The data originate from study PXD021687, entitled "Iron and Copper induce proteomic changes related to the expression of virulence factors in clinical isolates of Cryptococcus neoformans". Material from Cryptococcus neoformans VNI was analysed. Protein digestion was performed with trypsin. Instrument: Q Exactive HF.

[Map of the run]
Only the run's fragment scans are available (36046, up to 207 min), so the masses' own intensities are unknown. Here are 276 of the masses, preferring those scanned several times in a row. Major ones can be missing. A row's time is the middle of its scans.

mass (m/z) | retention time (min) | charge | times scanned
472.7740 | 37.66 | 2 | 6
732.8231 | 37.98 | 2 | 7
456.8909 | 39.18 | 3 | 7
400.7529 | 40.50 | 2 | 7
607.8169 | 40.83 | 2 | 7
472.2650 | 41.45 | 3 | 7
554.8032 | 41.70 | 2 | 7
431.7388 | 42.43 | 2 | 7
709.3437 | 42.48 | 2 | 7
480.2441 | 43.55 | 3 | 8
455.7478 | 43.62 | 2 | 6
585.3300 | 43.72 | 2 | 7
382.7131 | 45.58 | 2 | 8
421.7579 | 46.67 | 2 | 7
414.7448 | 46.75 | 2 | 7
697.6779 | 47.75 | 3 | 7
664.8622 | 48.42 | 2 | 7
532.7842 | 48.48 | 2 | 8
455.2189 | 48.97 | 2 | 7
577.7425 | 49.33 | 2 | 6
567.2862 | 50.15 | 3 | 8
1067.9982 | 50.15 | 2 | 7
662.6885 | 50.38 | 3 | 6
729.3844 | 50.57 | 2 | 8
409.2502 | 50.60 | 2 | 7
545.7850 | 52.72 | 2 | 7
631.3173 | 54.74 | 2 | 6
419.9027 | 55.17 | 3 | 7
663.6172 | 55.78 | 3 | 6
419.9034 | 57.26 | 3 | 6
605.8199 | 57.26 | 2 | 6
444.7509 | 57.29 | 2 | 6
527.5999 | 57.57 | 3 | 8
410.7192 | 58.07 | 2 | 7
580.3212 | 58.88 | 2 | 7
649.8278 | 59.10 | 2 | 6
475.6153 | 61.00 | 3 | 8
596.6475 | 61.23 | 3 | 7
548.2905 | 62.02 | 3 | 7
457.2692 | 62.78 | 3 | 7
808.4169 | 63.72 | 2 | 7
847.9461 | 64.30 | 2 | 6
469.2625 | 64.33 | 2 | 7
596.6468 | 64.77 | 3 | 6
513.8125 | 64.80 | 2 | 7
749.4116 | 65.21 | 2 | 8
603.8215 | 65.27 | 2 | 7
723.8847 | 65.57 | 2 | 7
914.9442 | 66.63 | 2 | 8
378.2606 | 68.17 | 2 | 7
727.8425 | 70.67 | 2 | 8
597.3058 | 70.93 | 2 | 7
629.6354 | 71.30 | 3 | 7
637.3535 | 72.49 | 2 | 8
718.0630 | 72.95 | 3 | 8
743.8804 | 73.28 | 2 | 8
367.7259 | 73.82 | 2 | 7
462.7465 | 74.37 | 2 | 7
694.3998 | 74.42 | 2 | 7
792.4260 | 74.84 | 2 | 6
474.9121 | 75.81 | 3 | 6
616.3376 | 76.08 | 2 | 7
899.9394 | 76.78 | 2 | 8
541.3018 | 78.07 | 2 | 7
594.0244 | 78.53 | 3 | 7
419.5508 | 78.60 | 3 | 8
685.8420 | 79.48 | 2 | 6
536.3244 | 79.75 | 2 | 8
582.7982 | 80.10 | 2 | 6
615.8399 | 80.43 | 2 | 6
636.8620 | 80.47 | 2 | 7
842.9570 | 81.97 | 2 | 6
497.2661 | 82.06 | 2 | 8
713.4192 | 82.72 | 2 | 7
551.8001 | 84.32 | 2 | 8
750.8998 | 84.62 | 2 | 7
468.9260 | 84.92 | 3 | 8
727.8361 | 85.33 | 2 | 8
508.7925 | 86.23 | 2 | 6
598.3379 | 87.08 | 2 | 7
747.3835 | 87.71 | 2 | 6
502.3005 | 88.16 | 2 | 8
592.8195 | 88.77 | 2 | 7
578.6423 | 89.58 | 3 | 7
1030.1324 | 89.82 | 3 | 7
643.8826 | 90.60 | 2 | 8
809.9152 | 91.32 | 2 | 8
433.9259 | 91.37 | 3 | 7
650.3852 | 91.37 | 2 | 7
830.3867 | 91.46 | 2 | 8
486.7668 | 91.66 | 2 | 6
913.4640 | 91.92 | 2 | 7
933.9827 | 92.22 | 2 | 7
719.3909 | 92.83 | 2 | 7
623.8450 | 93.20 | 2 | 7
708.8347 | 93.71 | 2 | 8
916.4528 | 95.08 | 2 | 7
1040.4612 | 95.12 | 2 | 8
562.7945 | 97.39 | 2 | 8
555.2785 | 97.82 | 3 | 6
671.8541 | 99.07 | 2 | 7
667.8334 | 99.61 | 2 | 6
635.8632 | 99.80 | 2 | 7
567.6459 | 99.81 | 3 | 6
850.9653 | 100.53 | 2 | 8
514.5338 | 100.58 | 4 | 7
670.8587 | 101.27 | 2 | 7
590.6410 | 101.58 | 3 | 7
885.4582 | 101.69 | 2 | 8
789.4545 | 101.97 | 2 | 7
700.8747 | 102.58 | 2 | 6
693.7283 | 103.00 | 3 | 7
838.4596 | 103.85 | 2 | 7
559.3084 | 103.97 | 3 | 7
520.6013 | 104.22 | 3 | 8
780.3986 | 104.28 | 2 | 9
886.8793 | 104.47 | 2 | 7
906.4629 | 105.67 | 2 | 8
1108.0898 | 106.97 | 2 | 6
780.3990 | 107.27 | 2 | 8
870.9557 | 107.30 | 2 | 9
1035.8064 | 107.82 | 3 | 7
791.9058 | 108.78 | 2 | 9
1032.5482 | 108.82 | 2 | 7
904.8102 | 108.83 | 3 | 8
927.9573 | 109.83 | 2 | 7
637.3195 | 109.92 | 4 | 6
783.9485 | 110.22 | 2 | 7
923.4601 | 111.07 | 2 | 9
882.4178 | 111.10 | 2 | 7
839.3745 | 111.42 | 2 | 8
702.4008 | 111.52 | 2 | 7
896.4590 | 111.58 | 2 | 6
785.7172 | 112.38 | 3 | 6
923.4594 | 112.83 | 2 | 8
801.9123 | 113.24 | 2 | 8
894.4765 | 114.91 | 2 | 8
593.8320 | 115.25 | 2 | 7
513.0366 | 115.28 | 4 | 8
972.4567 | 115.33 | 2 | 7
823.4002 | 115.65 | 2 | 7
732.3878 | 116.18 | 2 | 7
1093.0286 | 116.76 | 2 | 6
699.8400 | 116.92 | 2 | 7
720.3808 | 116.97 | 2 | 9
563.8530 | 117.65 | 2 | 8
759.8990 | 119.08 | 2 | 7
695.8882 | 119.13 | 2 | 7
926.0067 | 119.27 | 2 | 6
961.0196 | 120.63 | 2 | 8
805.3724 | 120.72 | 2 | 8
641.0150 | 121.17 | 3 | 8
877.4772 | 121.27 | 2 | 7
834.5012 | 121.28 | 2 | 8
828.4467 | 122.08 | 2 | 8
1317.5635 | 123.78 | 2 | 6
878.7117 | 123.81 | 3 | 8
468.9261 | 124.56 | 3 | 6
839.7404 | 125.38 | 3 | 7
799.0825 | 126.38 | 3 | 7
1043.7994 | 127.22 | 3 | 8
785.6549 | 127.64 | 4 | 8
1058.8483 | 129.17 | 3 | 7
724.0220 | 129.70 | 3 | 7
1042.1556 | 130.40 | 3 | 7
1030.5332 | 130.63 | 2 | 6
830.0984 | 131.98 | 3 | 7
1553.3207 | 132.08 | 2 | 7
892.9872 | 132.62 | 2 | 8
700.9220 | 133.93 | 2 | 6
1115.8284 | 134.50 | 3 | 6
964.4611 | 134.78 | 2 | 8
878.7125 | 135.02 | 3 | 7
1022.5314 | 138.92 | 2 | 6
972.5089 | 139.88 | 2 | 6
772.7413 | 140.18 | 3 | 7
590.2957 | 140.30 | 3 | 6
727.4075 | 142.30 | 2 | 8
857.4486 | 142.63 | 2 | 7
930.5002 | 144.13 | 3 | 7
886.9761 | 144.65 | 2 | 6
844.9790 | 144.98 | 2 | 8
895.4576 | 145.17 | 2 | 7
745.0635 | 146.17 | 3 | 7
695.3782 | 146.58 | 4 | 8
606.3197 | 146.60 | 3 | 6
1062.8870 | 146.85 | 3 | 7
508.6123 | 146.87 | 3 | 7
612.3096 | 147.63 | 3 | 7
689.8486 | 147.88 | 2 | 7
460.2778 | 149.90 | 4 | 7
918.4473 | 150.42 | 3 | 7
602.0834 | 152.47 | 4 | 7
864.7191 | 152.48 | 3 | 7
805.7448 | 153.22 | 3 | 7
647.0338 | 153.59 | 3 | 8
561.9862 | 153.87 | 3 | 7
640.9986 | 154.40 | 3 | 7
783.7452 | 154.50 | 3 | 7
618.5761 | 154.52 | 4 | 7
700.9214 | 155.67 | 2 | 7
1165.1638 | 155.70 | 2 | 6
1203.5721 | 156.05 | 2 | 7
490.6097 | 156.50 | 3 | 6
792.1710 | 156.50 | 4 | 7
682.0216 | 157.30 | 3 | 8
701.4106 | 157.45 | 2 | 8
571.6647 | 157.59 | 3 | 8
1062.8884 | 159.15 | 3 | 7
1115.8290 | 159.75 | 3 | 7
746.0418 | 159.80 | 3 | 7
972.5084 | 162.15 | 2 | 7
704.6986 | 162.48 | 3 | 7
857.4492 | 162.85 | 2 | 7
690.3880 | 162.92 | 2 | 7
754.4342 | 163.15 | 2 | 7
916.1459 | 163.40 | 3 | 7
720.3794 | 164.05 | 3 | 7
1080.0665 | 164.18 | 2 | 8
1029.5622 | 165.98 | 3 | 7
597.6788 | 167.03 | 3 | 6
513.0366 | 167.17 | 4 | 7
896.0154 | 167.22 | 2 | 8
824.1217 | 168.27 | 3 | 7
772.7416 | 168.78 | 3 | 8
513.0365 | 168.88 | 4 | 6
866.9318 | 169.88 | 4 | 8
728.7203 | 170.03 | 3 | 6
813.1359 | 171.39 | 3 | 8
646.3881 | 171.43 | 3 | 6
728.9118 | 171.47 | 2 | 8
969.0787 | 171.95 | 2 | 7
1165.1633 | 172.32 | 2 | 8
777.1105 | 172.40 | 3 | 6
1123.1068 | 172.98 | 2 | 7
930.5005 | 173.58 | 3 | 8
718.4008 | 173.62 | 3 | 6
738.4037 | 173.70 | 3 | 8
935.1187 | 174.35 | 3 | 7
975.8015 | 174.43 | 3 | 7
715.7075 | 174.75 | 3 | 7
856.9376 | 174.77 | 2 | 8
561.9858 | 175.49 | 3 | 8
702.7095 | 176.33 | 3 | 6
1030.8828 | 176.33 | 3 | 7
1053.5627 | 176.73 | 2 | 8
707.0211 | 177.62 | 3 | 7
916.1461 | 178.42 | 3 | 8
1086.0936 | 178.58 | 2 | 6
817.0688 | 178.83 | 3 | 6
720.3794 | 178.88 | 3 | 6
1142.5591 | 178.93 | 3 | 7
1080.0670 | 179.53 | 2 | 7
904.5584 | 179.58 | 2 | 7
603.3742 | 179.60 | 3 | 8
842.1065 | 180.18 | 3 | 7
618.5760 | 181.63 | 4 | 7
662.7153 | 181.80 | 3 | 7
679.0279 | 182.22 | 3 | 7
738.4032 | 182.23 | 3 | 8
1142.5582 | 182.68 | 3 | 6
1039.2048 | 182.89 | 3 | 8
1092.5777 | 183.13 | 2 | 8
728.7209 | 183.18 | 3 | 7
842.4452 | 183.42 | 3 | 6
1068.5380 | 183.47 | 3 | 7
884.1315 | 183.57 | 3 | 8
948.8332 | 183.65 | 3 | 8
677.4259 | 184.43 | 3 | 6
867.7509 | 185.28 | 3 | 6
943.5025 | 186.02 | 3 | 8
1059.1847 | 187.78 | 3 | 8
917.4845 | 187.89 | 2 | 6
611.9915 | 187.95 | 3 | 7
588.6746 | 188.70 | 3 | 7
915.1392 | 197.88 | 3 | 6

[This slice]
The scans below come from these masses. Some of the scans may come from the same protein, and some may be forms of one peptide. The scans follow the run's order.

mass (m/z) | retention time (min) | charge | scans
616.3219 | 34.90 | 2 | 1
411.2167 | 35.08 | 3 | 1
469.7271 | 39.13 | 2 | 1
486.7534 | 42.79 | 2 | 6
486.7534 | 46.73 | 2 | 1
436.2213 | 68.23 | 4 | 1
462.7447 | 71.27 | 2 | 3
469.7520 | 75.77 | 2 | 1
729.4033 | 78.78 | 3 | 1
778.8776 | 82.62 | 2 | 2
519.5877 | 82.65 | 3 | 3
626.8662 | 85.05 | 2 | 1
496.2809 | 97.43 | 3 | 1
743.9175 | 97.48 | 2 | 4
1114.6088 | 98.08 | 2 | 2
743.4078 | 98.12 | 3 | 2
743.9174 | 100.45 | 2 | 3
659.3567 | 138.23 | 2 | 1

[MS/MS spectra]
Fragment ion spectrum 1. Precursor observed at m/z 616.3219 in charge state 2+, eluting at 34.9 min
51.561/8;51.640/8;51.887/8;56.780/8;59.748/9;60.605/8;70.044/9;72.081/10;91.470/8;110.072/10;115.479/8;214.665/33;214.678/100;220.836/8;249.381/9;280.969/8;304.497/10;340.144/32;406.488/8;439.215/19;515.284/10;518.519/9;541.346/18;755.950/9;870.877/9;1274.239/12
Suggested sequence: AMHVHDLPVGR
Assignment confidence: fairly confident
Not ruled out: none
Source protein: Peroxiredoxin (Alkyl hydroperoxide reductase subunit C) (CNAG_03482, J9VQF1)
Assignments: 541.346 y5, 515.284 y9++, 340.144 b3, 439.215 b4, 72.081 imm V, 110.072 imm H

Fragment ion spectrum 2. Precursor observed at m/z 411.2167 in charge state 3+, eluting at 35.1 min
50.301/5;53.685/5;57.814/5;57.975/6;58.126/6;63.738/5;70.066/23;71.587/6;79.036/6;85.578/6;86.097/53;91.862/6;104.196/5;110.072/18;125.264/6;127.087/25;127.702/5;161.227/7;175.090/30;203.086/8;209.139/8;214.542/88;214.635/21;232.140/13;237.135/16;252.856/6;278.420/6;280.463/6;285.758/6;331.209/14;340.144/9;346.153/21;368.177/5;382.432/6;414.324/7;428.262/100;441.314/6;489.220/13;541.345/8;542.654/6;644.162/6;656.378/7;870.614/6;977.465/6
Suggested sequence: AMHVHDLPVGR
Assignment confidence: confident
Not ruled out: none
Source protein: Peroxiredoxin (Alkyl hydroperoxide reductase subunit C) (CNAG_03482, J9VQF1)
Assignments: 232.140 y2, 331.209 y3, 428.262 y4, 214.635 y4++, 541.345 y5, 656.378 y6, 203.086 b2, 340.144 b3, 346.153 b6++, 175.090 a2, 209.139 int HV-CO, 237.135 int HV, 368.177 int MHV, 489.220 int HVHD, 70.066 imm P, 86.097 imm L/I, 110.072 imm H

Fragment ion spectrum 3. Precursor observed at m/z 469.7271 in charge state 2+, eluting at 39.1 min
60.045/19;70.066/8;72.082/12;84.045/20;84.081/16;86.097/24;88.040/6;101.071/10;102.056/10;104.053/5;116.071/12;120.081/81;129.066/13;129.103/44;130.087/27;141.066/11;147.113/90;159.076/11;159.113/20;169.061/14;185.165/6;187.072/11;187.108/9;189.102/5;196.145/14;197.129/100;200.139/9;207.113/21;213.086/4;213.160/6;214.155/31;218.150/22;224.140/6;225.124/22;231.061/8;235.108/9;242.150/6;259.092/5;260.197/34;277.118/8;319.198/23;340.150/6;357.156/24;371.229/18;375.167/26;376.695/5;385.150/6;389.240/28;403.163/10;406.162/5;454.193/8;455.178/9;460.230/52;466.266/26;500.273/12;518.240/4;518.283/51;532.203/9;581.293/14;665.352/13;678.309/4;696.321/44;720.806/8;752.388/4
Suggested sequence: EGSFEEIK
Assignment confidence: confident
Not ruled out: none
Source protein: Peroxiredoxin (Alkyl hydroperoxide reductase subunit C) (CNAG_03482, J9VQF1)
Assignments: 147.113 y1, 260.197 y2, 389.240 y3, 518.283 y4, 665.352 y5, 752.388 y6, 376.695 y6++, 187.072 b2, 129.103 y1-H2O, 130.087 y1-NH3, 371.229 y3-H2O, 500.273 y4-H2O, 169.061 b2-H2O, 403.163 b4-H2O, 532.203 b5-H2O, 102.056 a1, 159.076 a2, 406.162 int FEE, 60.045 imm S, 84.045 imm E-H2O, 84.081 imm K-NH3, 86.097 imm L/I, 120.081 imm F
Probable second peptide in the scan: QIDDFTAK (2+), giving 218.150 y2, 242.150 b2, 319.198 y3, 466.266 y4, 581.293 y5, 696.321 y6

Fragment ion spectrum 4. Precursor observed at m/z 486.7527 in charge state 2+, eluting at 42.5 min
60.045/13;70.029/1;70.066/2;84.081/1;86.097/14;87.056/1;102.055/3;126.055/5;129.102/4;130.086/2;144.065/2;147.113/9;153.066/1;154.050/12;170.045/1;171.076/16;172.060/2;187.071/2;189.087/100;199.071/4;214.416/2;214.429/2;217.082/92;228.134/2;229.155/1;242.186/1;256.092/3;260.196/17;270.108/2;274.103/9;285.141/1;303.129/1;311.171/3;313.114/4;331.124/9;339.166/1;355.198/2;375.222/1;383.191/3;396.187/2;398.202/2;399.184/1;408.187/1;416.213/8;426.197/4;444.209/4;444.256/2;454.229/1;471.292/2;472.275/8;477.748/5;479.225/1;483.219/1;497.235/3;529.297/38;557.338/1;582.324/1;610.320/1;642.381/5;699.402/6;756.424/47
Suggested sequence: SEGGLGPDLK
Assignment confidence: confident
Not ruled out: none
Source protein: Peroxiredoxin (Alkyl hydroperoxide reductase subunit C) (CNAG_03482, J9VQF1)
Assignments: 147.113 y1, 260.196 y2, 375.222 y3, 472.275 y4, 529.297 y5, 642.381 y6, 699.402 y7, 756.424 y8, 217.082 b2, 274.103 b3, 331.124 b4, 444.209 b5, 129.102 y1-H2O, 130.086 y1-NH3, 242.186 y2-H2O, 199.071 b2-H2O, 256.092 b3-H2O, 313.114 b4-H2O, 426.197 b5-H2O, 483.219 b6-H2O, 60.045 a1, 189.087 a2, 303.129 a4, 416.213 a5, 477.748 prec-H2O++, 187.071 int EG, 228.134 int GGL, 270.108 int GPD, 383.191 int LGPD, 70.066 imm P, 84.081 imm K-NH3, 86.097 imm L/I, 102.055 imm E

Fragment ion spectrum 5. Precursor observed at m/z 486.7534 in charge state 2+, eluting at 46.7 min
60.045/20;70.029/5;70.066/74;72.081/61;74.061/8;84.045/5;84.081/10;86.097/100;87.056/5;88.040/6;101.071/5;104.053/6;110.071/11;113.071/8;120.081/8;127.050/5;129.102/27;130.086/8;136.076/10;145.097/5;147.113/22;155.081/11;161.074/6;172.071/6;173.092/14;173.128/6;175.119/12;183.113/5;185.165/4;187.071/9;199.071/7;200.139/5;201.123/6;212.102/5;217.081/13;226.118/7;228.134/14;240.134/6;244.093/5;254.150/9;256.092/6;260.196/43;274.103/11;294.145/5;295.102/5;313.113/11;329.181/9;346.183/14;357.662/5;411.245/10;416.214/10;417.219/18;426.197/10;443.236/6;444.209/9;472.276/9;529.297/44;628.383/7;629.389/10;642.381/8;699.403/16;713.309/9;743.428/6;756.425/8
Same precursor as scan 4, but 4 min later. Recurring here: that scan's b5, y1, y2, y4, y5, y6, y7 and y8.
Suggested sequence: SEGGLGPDLK
Assignment confidence: confident
Not ruled out: none
Source protein: Peroxiredoxin (Alkyl hydroperoxide reductase subunit C) (CNAG_03482, J9VQF1)
Assignments: 147.113 y1, 260.196 y2, 472.276 y4, 529.297 y5, 642.381 y6, 699.403 y7, 756.425 y8, 443.236 y9++, 217.081 b2, 274.103 b3, 444.209 b5, 713.309 b8, 129.102 y1-H2O, 130.086 y1-NH3, 199.071 b2-H2O, 256.092 b3-H2O, 313.113 b4-H2O, 426.197 b5-H2O, 60.045 a1, 416.214 a5, 155.081 int GP, 187.071 int EG, 228.134 int GGL, 244.093 int EGG, 70.066 imm P, 84.045 imm E-H2O, 84.081 imm K-NH3, 86.097 imm L/I, 88.040 imm D

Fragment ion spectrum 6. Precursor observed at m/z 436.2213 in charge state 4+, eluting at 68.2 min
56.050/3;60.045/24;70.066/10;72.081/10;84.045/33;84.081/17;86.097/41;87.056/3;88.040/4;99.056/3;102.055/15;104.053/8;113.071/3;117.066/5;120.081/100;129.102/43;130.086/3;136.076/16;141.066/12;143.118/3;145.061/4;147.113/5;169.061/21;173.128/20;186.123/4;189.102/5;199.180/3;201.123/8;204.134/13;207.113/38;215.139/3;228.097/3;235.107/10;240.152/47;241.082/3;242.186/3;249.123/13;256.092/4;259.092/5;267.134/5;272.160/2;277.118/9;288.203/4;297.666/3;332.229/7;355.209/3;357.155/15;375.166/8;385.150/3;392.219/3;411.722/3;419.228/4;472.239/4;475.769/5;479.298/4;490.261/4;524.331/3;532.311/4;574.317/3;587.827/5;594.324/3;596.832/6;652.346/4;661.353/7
Suggested sequence: EGSFEEIKLDDFKGK
Assignment confidence: confident
Not ruled out: none
Source protein: Peroxiredoxin (Alkyl hydroperoxide reductase subunit C) (CNAG_03482, J9VQF1)
Assignments: 147.113 y1, 204.134 y2, 332.229 y3, 479.298 y4, 240.152 y4++, 594.324 y5, 297.666 y5++, 411.722 y7++, 475.769 y8++, 532.311 y9++, 355.209 y9+++, 596.832 y10++, 661.353 y11++, 490.261 y12+++, 129.102 y1-H2O, 130.086 y1-NH3, 186.123 y2-H2O, 587.827 y10-H2O++, 652.346 y11-H2O++, 169.061 b2-H2O, 256.092 b3-H2O, 102.055 a1, 117.066 int GS-CO, 145.061 int GS, 207.113 int SF-CO, 235.107 int SF, 241.082 int EE-H2O, 242.186 int IK, 249.123 int FE-CO, 259.092 int EE, 277.118 int FE, 472.239 int KLDD, 60.045 imm S, 84.045 imm E-H2O, 84.081 imm K-NH3, 86.097 imm L/I, 88.040 imm D, 120.081 imm F

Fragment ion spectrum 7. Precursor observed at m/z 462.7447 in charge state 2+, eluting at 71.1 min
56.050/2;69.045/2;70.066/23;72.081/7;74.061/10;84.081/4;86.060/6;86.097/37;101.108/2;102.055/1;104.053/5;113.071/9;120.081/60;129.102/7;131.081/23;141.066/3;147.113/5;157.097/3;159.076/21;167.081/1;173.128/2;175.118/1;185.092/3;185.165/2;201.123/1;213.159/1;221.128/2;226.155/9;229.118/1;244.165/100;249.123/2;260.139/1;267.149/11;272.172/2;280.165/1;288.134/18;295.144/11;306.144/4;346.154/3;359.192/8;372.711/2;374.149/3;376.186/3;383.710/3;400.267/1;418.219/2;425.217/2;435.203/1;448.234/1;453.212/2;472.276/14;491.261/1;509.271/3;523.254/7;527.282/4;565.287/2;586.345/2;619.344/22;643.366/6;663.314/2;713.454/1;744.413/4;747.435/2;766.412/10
Suggested sequence: GTFFIDPK
Assignment confidence: confident
Not ruled out: none
Source protein: Peroxiredoxin (Alkyl hydroperoxide reductase subunit C) (CNAG_03482, J9VQF1)
Assignments: 147.113 y1, 244.165 y2, 359.192 y3, 472.276 y4, 619.344 y5, 766.412 y6, 383.710 y6++, 159.076 b2, 306.144 b3, 453.212 b4, 129.102 y1-H2O, 226.155 y2-H2O, 141.066 b2-H2O, 288.134 b3-H2O, 435.203 b4-H2O, 663.314 b6-H2O, 131.081 a2, 425.217 a4, 201.123 int ID-CO, 221.128 int TF-CO, 229.118 int ID, 249.123 int TF, 267.149 int FF-CO, 295.144 int FF, 376.186 int FID, 509.271 int TFFI, 523.254 int FFID, 70.066 imm P, 74.061 imm T, 84.081 imm K-NH3, 86.097 imm L/I, 101.108 imm K, 120.081 imm F

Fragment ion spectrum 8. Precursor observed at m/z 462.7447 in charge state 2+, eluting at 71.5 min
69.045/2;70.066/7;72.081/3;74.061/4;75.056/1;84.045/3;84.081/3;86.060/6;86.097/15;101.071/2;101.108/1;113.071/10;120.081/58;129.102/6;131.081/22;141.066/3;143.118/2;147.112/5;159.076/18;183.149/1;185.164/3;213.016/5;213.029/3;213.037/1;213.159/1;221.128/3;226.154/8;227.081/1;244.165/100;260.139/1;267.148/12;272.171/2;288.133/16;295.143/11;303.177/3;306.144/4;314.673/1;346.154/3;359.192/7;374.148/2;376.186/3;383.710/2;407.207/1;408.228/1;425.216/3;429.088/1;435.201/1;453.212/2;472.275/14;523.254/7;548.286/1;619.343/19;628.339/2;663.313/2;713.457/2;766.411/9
The same precursor as scan 7 and at about the same time. Shared peaks include scan 7's b4, y1, y2, y3, y4, y5, y6 and y6++.
Suggested sequence: GTFFIDPK
Assignment confidence: confident
Not ruled out: none
Source protein: Peroxiredoxin (Alkyl hydroperoxide reductase subunit C) (CNAG_03482, J9VQF1)
Assignments: 147.112 y1, 244.165 y2, 359.192 y3, 472.275 y4, 619.343 y5, 766.411 y6, 383.710 y6++, 159.076 b2, 306.144 b3, 453.212 b4, 129.102 y1-H2O, 226.154 y2-H2O, 141.066 b2-H2O, 288.133 b3-H2O, 435.201 b4-H2O, 548.286 b5-H2O, 663.313 b6-H2O, 131.081 a2, 425.216 a4, 267.148 int FF-CO, 295.143 int FF, 376.186 int FID, 408.228 int FFI, 523.254 int FFID, 70.066 imm P, 74.061 imm T, 84.081 imm K-NH3, 86.097 imm L/I, 101.108 imm K, 120.081 imm F

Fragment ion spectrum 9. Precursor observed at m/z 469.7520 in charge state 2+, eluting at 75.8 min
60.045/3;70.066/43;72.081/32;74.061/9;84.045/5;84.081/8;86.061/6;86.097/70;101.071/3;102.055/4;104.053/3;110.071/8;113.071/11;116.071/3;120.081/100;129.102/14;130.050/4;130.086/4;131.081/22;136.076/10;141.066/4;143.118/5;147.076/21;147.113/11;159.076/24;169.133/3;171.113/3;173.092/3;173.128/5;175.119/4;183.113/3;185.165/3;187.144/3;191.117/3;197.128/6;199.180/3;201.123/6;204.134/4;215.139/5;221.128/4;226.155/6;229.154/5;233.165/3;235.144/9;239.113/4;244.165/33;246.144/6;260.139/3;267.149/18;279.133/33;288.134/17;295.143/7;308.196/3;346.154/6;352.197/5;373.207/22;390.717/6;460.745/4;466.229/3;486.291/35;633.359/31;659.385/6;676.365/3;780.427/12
Suggested sequence: no reliable match

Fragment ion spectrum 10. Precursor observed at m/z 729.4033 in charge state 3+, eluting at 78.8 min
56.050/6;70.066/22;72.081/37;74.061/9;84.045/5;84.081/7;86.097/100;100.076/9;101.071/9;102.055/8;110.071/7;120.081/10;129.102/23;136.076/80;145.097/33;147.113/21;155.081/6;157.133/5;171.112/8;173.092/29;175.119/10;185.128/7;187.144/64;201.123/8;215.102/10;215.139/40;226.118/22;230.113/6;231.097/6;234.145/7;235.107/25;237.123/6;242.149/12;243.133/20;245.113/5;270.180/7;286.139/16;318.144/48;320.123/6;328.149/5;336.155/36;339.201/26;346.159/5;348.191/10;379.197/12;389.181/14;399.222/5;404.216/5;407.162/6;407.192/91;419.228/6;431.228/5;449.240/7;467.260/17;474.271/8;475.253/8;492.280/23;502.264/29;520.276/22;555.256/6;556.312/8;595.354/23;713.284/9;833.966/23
Suggested sequence: ATYALPQIQKPAPNFAGTAVK
Assignment confidence: fairly confident
Not ruled out: none
Source protein: Peroxiredoxin (Alkyl hydroperoxide reductase subunit C) (CNAG_03482, J9VQF1)
Assignments: 147.113 y1, 74.061 y1++, 404.216 y8++, 833.966 y16++, 173.092 b2, 336.155 b3, 407.192 b4, 520.276 b5, 129.102 y1-H2O, 201.123 y4-NH3++, 155.081 b2-H2O, 318.144 b3-H2O, 389.181 b4-H2O, 502.264 b5-H2O, 145.097 a2, 379.197 a4, 492.280 a5, 157.133 int AL-CO, 171.112 int AV, 185.128 int AL, 226.118 int PQ, 230.113 int AGT, 235.107 int YA, 242.149 int QI, 339.201 int LPQ, 348.191 int YAL, 449.240 int TYAL, 467.260 int PQIQ, 595.354 int PQIQK, 70.066 imm P, 72.081 imm V, 84.045 imm Q-NH3, 84.081 imm K-NH3, 86.097 imm L/I, 101.071 imm Q, 120.081 imm F, 136.076 imm Y

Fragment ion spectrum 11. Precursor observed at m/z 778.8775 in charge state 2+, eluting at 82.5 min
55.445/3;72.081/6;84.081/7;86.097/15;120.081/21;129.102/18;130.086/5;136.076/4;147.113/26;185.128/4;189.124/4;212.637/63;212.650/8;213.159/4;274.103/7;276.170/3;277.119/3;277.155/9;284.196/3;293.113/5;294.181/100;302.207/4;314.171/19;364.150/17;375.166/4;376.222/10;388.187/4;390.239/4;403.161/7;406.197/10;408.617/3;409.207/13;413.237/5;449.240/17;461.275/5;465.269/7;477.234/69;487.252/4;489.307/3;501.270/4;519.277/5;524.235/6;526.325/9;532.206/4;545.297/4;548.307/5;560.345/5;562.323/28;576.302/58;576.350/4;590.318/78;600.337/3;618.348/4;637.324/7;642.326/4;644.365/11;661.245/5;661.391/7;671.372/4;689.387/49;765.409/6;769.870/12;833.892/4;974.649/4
Against scan 6, this peptide measures about 185.12 Da lighter. The peaks in common include scan 6's y1. Shifted by that mass: that scan's y4 to 294.181 (y2 here), y5 to 409.207 (y3 here).
Suggested sequence: EGSFEEIKLDDFK
Assignment confidence: confident
Not ruled out: none
Source protein: Peroxiredoxin (Alkyl hydroperoxide reductase subunit C) (CNAG_03482, J9VQF1)
Assignments: 147.113 y1, 294.181 y2, 409.207 y3, 524.235 y4, 637.324 y5, 765.409 y6, 642.326 y10++, 274.103 b3, 129.102 y1-H2O, 130.086 y1-NH3, 276.170 y2-H2O, 277.155 y2-NH3, 403.161 b4-H2O, 532.206 b5-H2O, 661.245 b6-H2O, 769.870 prec-H2O++, 364.150 int SFE, 84.081 imm K-NH3, 86.097 imm L/I, 120.081 imm F

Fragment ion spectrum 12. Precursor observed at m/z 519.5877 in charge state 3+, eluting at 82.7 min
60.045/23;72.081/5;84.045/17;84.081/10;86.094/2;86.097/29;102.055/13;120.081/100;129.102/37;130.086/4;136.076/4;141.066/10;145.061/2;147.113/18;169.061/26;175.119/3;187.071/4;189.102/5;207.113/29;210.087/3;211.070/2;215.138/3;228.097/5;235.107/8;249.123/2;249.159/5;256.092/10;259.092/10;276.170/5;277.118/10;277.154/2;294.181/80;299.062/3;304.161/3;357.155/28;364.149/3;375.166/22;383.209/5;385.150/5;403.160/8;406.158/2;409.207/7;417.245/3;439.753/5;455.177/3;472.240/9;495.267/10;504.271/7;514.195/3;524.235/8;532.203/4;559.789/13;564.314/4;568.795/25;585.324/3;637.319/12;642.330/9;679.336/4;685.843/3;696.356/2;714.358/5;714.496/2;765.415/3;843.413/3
Same neutral mass as scan 11, in a different charge state and at about the same time. The peaks in common include that scan's y1, y2, y3, y4, y5, y6 and y10++.
Suggested sequence: EGSFEEIKLDDFK
Assignment confidence: confident
Not ruled out: none
Source protein: Peroxiredoxin (Alkyl hydroperoxide reductase subunit C) (CNAG_03482, J9VQF1)
Assignments: 147.113 y1, 294.181 y2, 409.207 y3, 524.235 y4, 637.319 y5, 765.415 y6, 383.209 y6++, 439.753 y7++, 504.271 y8++, 568.795 y9++, 642.330 y10++, 685.843 y11++, 714.358 y12++, 187.071 b2, 129.102 y1-H2O, 130.086 y1-NH3, 276.170 y2-H2O, 277.154 y2-NH3, 495.267 y8-H2O++, 559.789 y9-H2O++, 169.061 b2-H2O, 256.092 b3-H2O, 403.160 b4-H2O, 532.203 b5-H2O, 102.055 a1, 145.061 int GS, 207.113 int SF-CO, 235.107 int SF, 249.123 int FE-CO, 259.092 int EE, 277.118 int FE, 364.149 int SFE, 406.158 int FEE, 472.240 int KLDD, 60.045 imm S, 84.045 imm E-H2O, 84.081 imm K-NH3, 86.097 imm L/I, 120.081 imm F

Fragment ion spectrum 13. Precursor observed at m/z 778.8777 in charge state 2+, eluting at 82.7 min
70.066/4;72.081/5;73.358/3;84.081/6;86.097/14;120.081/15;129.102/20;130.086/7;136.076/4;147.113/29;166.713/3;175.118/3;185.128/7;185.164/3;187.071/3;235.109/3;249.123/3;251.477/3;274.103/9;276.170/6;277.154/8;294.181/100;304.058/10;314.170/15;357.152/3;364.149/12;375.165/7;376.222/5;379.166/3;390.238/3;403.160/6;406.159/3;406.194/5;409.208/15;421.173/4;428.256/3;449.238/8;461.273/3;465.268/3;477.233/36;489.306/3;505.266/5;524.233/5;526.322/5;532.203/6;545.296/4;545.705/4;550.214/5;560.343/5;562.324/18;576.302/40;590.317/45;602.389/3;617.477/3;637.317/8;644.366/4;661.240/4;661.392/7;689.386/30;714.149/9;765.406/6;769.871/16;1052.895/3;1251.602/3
The same precursor as scan 11 and at about the same time. Shared peaks include scan 11's b3, y1, y2, y3, y4, y5 and y6.
Suggested sequence: EGSFEEIKLDDFK
Assignment confidence: confident
Not ruled out: none
Source protein: Peroxiredoxin (Alkyl hydroperoxide reductase subunit C) (CNAG_03482, J9VQF1)
Assignments: 147.113 y1, 294.181 y2, 409.208 y3, 524.233 y4, 637.317 y5, 765.406 y6, 187.071 b2, 274.103 b3, 421.173 b4, 550.214 b5, 129.102 y1-H2O, 130.086 y1-NH3, 276.170 y2-H2O, 277.154 y2-NH3, 403.160 b4-H2O, 532.203 b5-H2O, 661.240 b6-H2O, 769.871 prec-H2O++, 235.109 int SF, 364.149 int SFE, 406.159 int FEE, 84.081 imm K-NH3, 86.097 imm L/I, 120.081 imm F

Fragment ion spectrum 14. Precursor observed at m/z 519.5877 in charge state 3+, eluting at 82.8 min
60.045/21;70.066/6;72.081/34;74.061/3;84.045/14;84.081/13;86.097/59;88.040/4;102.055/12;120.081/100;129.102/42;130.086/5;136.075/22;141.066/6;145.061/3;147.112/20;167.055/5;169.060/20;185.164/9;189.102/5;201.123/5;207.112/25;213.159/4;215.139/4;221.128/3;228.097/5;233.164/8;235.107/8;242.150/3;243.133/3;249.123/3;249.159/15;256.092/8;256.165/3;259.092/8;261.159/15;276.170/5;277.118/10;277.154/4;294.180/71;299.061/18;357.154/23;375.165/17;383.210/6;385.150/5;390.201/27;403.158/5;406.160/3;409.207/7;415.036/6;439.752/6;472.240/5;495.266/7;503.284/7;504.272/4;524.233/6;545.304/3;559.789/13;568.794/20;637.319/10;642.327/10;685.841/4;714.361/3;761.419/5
Same precursor as scan 12 and at about the same time. The peaks in common include scan 12's y5, y6++, y7++, y8++, y9++, y10++, y11++ and y12++.
Suggested sequence: EGSFEEIKLDDFK
Assignment confidence: confident
Not ruled out: none
Source protein: Peroxiredoxin (Alkyl hydroperoxide reductase subunit C) (CNAG_03482, J9VQF1)
Assignments: 147.112 y1, 74.061 y1++, 294.180 y2, 409.207 y3, 524.233 y4, 637.319 y5, 383.210 y6++, 439.752 y7++, 504.272 y8++, 568.794 y9++, 642.327 y10++, 685.841 y11++, 714.361 y12++, 129.102 y1-H2O, 130.086 y1-NH3, 276.170 y2-H2O, 277.154 y2-NH3, 495.266 y8-H2O++, 559.789 y9-H2O++, 169.060 b2-H2O, 256.092 b3-H2O, 403.158 b4-H2O, 102.055 a1, 145.061 int GS, 207.112 int SF-CO, 215.139 int EI-CO, 235.107 int SF, 243.133 int EI, 249.123 int FE-CO, 259.092 int EE, 277.118 int FE, 406.160 int FEE, 472.240 int KLDD, 60.045 imm S, 84.045 imm E-H2O, 84.081 imm K-NH3, 86.097 imm L/I, 88.040 imm D, 120.081 imm F

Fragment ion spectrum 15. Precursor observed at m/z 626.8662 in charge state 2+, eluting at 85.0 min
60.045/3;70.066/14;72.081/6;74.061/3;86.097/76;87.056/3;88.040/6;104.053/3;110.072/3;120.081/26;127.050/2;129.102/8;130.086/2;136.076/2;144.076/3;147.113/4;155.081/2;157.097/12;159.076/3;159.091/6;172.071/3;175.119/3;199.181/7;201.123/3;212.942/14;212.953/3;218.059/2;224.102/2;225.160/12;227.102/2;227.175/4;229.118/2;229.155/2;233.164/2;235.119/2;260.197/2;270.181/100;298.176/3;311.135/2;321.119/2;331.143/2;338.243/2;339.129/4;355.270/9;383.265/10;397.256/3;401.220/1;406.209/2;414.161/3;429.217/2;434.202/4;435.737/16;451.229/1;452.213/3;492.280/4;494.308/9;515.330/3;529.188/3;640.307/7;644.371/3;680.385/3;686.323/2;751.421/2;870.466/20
Suggested sequence: GVLLPEEGVALR
Assignment confidence: confident
Not ruled out: none
Source protein: Peroxiredoxin (Alkyl hydroperoxide reductase subunit C) (CNAG_03482, J9VQF1)
Assignments: 175.119 y1, 515.330 y5, 644.371 y6, 870.466 y8, 435.737 y8++, 492.280 y9++, 157.097 b2, 270.181 b3, 383.265 b4, 129.102 a2, 355.270 a4, 199.181 int LL-CO, 227.102 int PE, 227.175 int LL, 70.066 imm P, 72.081 imm V, 86.097 imm L/I

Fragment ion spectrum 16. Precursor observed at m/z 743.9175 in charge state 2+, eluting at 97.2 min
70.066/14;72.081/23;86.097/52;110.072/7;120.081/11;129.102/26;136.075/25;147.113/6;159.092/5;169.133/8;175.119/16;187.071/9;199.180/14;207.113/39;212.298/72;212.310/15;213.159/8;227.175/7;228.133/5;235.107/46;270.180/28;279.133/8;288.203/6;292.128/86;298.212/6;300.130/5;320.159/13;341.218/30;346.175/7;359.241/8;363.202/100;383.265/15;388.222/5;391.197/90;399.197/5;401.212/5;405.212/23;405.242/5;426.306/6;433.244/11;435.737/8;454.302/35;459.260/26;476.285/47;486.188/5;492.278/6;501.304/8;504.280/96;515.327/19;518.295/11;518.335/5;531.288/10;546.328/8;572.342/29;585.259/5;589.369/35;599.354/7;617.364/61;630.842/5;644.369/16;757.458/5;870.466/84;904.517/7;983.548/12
Against scan 15, the neutral mass is about 234.10 Da heavier. The peaks in common include that scan's y1, y5, y6, y8, y8++ and y9++. Shifted by that mass: scan 15's b2 to 391.197 (b4 here), b3 to 504.280 (b5 here), b4 to 617.364 (b6 here).
Suggested sequence: AYGVLLPEEGVALR
Assignment confidence: confident
Not ruled out: none
Source protein: Peroxiredoxin (Alkyl hydroperoxide reductase subunit C) (CNAG_03482, J9VQF1)
Assignments: 175.119 y1, 288.203 y2, 359.241 y3, 515.327 y5, 644.369 y6, 870.466 y8, 435.737 y8++, 983.548 y9, 492.278 y9++, 235.107 b2, 292.128 b3, 391.197 b4, 504.280 b5, 617.364 b6, 599.354 b6-H2O, 207.113 a2, 363.202 a4, 476.285 a5, 589.369 a6, 187.071 int EG, 199.180 int LL-CO, 213.159 int VL, 227.175 int LL, 228.133 int GVA, 270.180 int GVL, 320.159 int YGV, 341.218 int GVAL, 383.265 int GVLL, 433.244 int YGVL, 70.066 imm P, 72.081 imm V, 86.097 imm L/I, 136.075 imm Y

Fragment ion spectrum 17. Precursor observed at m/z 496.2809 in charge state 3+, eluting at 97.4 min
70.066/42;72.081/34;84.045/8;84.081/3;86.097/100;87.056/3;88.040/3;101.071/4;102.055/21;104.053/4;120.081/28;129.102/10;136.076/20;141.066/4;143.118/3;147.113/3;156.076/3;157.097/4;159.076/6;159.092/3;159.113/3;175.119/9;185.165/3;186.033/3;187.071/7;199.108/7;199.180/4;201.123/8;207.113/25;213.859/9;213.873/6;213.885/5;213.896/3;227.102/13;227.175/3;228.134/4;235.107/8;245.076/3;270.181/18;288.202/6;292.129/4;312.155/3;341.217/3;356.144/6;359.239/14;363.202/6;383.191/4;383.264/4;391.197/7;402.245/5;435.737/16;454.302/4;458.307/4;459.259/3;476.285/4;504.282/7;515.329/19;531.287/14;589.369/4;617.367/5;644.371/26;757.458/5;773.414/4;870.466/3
The same neutral mass as scan 16, at another charge and at about the same time. Recurring here: scan 16's b6, y1, y2, y3, y5, y6, y8 and y8++.
Suggested sequence: AYGVLLPEEGVALR
Assignment confidence: confident
Not ruled out: none
Source protein: Peroxiredoxin (Alkyl hydroperoxide reductase subunit C) (CNAG_03482, J9VQF1)
Assignments: 175.119 y1, 288.202 y2, 359.239 y3, 458.307 y4, 515.329 y5, 644.371 y6, 773.414 y7, 870.466 y8, 435.737 y8++, 235.107 b2, 292.129 b3, 391.197 b4, 504.282 b5, 617.367 b6, 207.113 a2, 363.202 a4, 476.285 a5, 589.369 a6, 129.102 int GV-CO, 157.097 int GV, 159.076 int EG-CO, 187.071 int EG, 199.108 int PE-CO, 199.180 int LL-CO, 227.102 int PE, 227.175 int LL, 228.134 int GVA, 270.181 int GVL, 341.217 int GVAL, 356.144 int PEE, 383.264 int GVLL, 70.066 imm P, 72.081 imm V, 84.045 imm E-H2O, 86.097 imm L/I, 102.055 imm E, 136.076 imm Y

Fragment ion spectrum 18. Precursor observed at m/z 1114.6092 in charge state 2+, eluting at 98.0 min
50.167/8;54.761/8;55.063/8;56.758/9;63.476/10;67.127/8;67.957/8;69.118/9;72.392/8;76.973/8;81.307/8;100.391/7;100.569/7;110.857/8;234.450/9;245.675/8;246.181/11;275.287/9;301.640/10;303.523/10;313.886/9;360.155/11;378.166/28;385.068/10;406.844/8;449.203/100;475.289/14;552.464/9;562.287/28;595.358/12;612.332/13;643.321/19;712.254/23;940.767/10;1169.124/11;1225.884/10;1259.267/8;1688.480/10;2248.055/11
Relative to scan 10, the neutral mass is about 42.02 Da heavier. Moved by the same mass: that scan's b3 to 378.166, b4 to 449.203, b5 to 562.287.
Suggested sequence: (ac)-ATYALPQIQKPAPNFAGTAVK
Assignment confidence: fairly confident
Not ruled out: none
Source protein: Peroxiredoxin (Alkyl hydroperoxide reductase subunit C) (CNAG_03482, J9VQF1)
Assignments: 246.181 y2, 475.289 y5, 378.166 b3, 449.203 b4, 562.287 b5, 360.155 b3-H2O, 595.358 int PQIQK

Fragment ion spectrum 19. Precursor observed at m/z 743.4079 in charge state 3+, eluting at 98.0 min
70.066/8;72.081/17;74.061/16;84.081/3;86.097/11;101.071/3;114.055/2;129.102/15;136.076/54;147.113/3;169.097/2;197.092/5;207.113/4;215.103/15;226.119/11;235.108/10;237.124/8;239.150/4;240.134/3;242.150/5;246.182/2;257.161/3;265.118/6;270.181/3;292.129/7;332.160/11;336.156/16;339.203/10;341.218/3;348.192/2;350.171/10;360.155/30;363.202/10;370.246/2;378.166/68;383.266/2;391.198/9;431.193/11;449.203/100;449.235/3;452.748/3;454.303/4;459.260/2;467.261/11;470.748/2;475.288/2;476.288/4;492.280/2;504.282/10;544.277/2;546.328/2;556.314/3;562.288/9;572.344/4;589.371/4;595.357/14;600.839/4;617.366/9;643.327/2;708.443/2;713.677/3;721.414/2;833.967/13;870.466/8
Same neutral mass as scan 18, at another charge and at about the same time. The peaks in common include scan 18's b3, b4, b5, y2 and y5.
Suggested sequence: (ac)-ATYALPQIQKPAPNFAGTAVK
Assignment confidence: confident
Not ruled out: none
Source protein: Peroxiredoxin (Alkyl hydroperoxide reductase subunit C) (CNAG_03482, J9VQF1)
Assignments: 147.113 y1, 74.061 y1++, 246.182 y2, 475.288 y5, 546.328 y6, 452.748 y9++, 600.839 y12++, 721.414 y14++, 833.967 y16++, 114.055 b1, 215.103 b2, 378.166 b3, 449.203 b4, 562.288 b5, 129.102 y1-H2O, 197.092 b2-H2O, 360.155 b3-H2O, 431.193 b4-H2O, 544.277 b5-H2O, 350.171 a3, 169.097 int PA, 226.119 int PQ, 237.124 int TY-CO, 242.150 int QI, 257.161 int QK, 265.118 int TY, 336.156 int TYA, 339.203 int LPQ, 348.192 int YAL, 370.246 int IQK, 467.261 int PQIQ, 595.357 int PQIQK, 70.066 imm P, 72.081 imm V, 84.081 imm K-NH3, 86.097 imm L/I, 101.071 imm Q, 136.076 imm Y
Probable second peptide in the scan: AYGVLLPEEGVALR (2+), giving 235.108 b2, 292.129 b3, 391.198 b4, 504.282 b5, 617.366 b6, 870.466 y8

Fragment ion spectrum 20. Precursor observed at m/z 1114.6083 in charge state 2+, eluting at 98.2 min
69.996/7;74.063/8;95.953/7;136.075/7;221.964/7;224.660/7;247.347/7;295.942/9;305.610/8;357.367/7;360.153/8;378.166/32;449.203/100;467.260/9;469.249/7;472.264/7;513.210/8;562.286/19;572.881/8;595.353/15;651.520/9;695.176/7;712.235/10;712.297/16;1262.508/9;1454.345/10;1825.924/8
The same neutral mass as scan 19, in a different charge state and at about the same time. Recurring here: scan 19's b3, b4 and b5.
Suggested sequence: (ac)-ATYALPQIQKPAPNFAGTAVK
Assignment confidence: tentative
Not ruled out: none
Source protein: Peroxiredoxin (Alkyl hydroperoxide reductase subunit C) (CNAG_03482, J9VQF1), if the peptide is right
Assignments: 378.166 b3, 449.203 b4, 562.286 b5, 360.153 b3-H2O, 467.260 int PQIQ, 595.353 int PQIQK, 136.075 imm Y

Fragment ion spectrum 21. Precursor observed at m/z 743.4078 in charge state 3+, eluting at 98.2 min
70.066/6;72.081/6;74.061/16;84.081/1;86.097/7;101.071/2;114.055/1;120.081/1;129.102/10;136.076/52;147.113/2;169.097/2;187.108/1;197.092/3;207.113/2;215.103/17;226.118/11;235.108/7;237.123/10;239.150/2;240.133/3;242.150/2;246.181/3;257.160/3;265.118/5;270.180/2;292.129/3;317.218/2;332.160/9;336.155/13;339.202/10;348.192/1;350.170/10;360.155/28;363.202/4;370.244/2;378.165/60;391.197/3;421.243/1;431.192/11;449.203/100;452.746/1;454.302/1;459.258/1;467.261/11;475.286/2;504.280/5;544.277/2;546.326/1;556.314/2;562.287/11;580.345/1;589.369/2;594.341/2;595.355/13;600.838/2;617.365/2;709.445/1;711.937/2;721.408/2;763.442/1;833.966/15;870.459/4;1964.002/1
The same precursor as scan 19 and at about the same time. Shared peaks include that scan's y1++, y2, y5, y6, y9++, y12++, y14++ and y16++.
Suggested sequence: (ac)-ATYALPQIQKPAPNFAGTAVK
Assignment confidence: confident
Not ruled out: none
Source protein: Peroxiredoxin (Alkyl hydroperoxide reductase subunit C) (CNAG_03482, J9VQF1)
Assignments: 147.113 y1, 74.061 y1++, 246.181 y2, 317.218 y3, 475.286 y5, 546.326 y6, 452.746 y9++, 600.838 y12++, 721.408 y14++, 833.966 y16++, 114.055 b1, 215.103 b2, 378.165 b3, 449.203 b4, 562.287 b5, 129.102 y1-H2O, 197.092 b2-H2O, 360.155 b3-H2O, 431.192 b4-H2O, 544.277 b5-H2O, 187.108 a2, 350.170 a3, 169.097 int PA, 226.118 int PQ, 237.123 int TY-CO, 242.150 int QI, 257.160 int QK, 265.118 int TY, 336.155 int TYA, 339.202 int LPQ, 348.192 int YAL, 370.244 int IQK, 467.261 int PQIQ, 595.355 int PQIQK, 70.066 imm P, 72.081 imm V, 84.081 imm K-NH3, 86.097 imm L/I, 101.071 imm Q, 120.081 imm F, 136.076 imm Y
Probable second peptide in the scan: AYGVLLPEEGVALR (2+), giving 235.108 b2, 292.129 b3, 391.197 b4, 504.280 b5, 617.365 b6

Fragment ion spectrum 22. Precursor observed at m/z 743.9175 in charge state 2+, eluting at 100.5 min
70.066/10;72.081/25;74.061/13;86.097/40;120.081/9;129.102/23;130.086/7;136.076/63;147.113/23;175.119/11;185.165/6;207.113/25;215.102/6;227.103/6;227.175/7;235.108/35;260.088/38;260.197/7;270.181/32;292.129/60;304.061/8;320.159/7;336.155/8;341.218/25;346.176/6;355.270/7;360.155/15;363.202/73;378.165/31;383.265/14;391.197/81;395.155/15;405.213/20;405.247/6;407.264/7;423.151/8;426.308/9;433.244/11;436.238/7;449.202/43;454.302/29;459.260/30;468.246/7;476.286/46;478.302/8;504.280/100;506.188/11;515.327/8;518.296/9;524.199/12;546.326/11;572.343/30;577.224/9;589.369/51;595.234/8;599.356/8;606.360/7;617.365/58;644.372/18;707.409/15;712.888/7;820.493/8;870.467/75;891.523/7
Same precursor as scan 16, but 3 min later. Shared peaks include scan 16's b3, b4, b5, b6, y1, y5, y6 and y8.
Suggested sequence: AYGVLLPEEGVALR
Assignment confidence: confident
Not ruled out: none
Source protein: Peroxiredoxin (Alkyl hydroperoxide reductase subunit C) (CNAG_03482, J9VQF1)
Assignments: 175.119 y1, 515.327 y5, 644.372 y6, 870.467 y8, 235.108 b2, 292.129 b3, 391.197 b4, 504.280 b5, 617.365 b6, 599.356 b6-H2O, 207.113 a2, 363.202 a4, 476.286 a5, 589.369 a6, 227.103 int PE, 227.175 int LL, 270.181 int GVL, 320.159 int YGV, 341.218 int GVAL, 383.265 int GVLL, 433.244 int YGVL, 70.066 imm P, 72.081 imm V, 86.097 imm L/I, 136.076 imm Y
Probable second peptide in the scan: SGDYTAALTQAFIK (2+), giving 147.113 y1, 260.088 b3, 260.197 y2, 407.264 y3, 423.151 b4, 478.302 y4, 524.199 b5, 595.234 b6, 606.360 y5, 707.409 y6, 820.493 y7, 891.523 y8

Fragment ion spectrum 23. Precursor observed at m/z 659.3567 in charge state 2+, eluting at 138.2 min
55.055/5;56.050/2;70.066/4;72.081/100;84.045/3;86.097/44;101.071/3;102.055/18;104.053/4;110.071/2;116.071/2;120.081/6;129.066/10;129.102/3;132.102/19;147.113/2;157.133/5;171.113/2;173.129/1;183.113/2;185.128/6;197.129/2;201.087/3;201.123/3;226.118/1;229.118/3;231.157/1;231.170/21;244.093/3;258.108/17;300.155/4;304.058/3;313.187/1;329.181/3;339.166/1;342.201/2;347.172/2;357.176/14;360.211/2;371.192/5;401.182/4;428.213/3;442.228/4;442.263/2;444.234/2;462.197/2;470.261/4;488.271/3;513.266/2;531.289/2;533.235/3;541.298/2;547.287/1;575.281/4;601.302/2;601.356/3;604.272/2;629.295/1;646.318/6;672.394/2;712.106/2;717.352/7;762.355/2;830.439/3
Suggested sequence: ALDQFAAIGAEVI
Assignment confidence: confident
Not ruled out: none
Source protein: Peroxiredoxin (Alkyl hydroperoxide reductase subunit C) (CNAG_03482, J9VQF1)
Assignments: 132.102 y1, 231.170 y2, 360.211 y3, 488.271 y5, 601.356 y6, 672.394 y7, 185.128 b2, 300.155 b3, 428.213 b4, 575.281 b5, 646.318 b6, 717.352 b7, 830.439 b8, 342.201 y3-H2O, 470.261 y5-H2O, 629.295 b6-NH3, 157.133 a2, 547.287 a5, 129.066 int GA, 171.113 int IG, 201.087 int AE, 201.123 int LD-CO, 229.118 int LD, 244.093 int DQ, 258.108 int GAE, 313.187 int AAIG, 347.172 int QFA, 357.176 int LDQ, 371.192 int IGAE, 462.197 int DQFA, 72.081 imm V, 84.045 imm E-H2O, 86.097 imm L/I, 101.071 imm Q, 102.055 imm E, 120.081 imm F

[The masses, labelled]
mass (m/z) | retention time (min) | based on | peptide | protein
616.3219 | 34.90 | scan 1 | AMHVHDLPVGR | Peroxiredoxin (Alkyl hydroperoxide reductase subunit C) (J9VQF1)
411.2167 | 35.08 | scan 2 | AMHVHDLPVGR | Peroxiredoxin (Alkyl hydroperoxide reductase subunit C) (J9VQF1)
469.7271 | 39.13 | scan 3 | EGSFEEIK | Peroxiredoxin (Alkyl hydroperoxide reductase subunit C) (J9VQF1)
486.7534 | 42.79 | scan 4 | SEGGLGPDLK | Peroxiredoxin (Alkyl hydroperoxide reductase subunit C) (J9VQF1)
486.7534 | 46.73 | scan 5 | SEGGLGPDLK | Peroxiredoxin (Alkyl hydroperoxide reductase subunit C) (J9VQF1)
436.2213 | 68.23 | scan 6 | EGSFEEIKLDDFKGK | Peroxiredoxin (Alkyl hydroperoxide reductase subunit C) (J9VQF1)
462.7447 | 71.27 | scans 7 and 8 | GTFFIDPK | Peroxiredoxin (Alkyl hydroperoxide reductase subunit C) (J9VQF1)
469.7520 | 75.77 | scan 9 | not assigned | -
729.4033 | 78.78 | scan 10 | ATYALPQIQKPAPNFAGTAVK | Peroxiredoxin (Alkyl hydroperoxide reductase subunit C) (J9VQF1)
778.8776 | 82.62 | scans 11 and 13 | EGSFEEIKLDDFK | Peroxiredoxin (Alkyl hydroperoxide reductase subunit C) (J9VQF1)
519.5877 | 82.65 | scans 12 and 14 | EGSFEEIKLDDFK | Peroxiredoxin (Alkyl hydroperoxide reductase subunit C) (J9VQF1)
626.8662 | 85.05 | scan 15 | GVLLPEEGVALR | Peroxiredoxin (Alkyl hydroperoxide reductase subunit C) (J9VQF1)
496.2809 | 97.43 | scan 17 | AYGVLLPEEGVALR | Peroxiredoxin (Alkyl hydroperoxide reductase subunit C) (J9VQF1)
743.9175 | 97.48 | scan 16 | AYGVLLPEEGVALR | Peroxiredoxin (Alkyl hydroperoxide reductase subunit C) (J9VQF1)
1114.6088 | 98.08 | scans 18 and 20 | (ac)-ATYALPQIQKPAPNFAGTAVK | Peroxiredoxin (Alkyl hydroperoxide reductase subunit C) (J9VQF1)
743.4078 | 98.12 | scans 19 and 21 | (ac)-ATYALPQIQKPAPNFAGTAVK | Peroxiredoxin (Alkyl hydroperoxide reductase subunit C) (J9VQF1)
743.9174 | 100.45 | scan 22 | AYGVLLPEEGVALR | Peroxiredoxin (Alkyl hydroperoxide reductase subunit C) (J9VQF1)
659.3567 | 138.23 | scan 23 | ALDQFAAIGAEVI | Peroxiredoxin (Alkyl hydroperoxide reductase subunit C) (J9VQF1)

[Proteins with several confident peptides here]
- Scans 1, 2, 3, 4, 5, 6, 7, 8, 10, 11, 12, 13, 14, 15, 16, 17, 18, 19, 21, 22 and 23: 10 peptides of Peroxiredoxin (Alkyl hydroperoxide reductase subunit C) (CNAG_03482, J9VQF1). These scans cover residues 2-37, 62-74, 93-102, 116-137 and 142-152 of its 229 residues. Scan 20 may belong here too.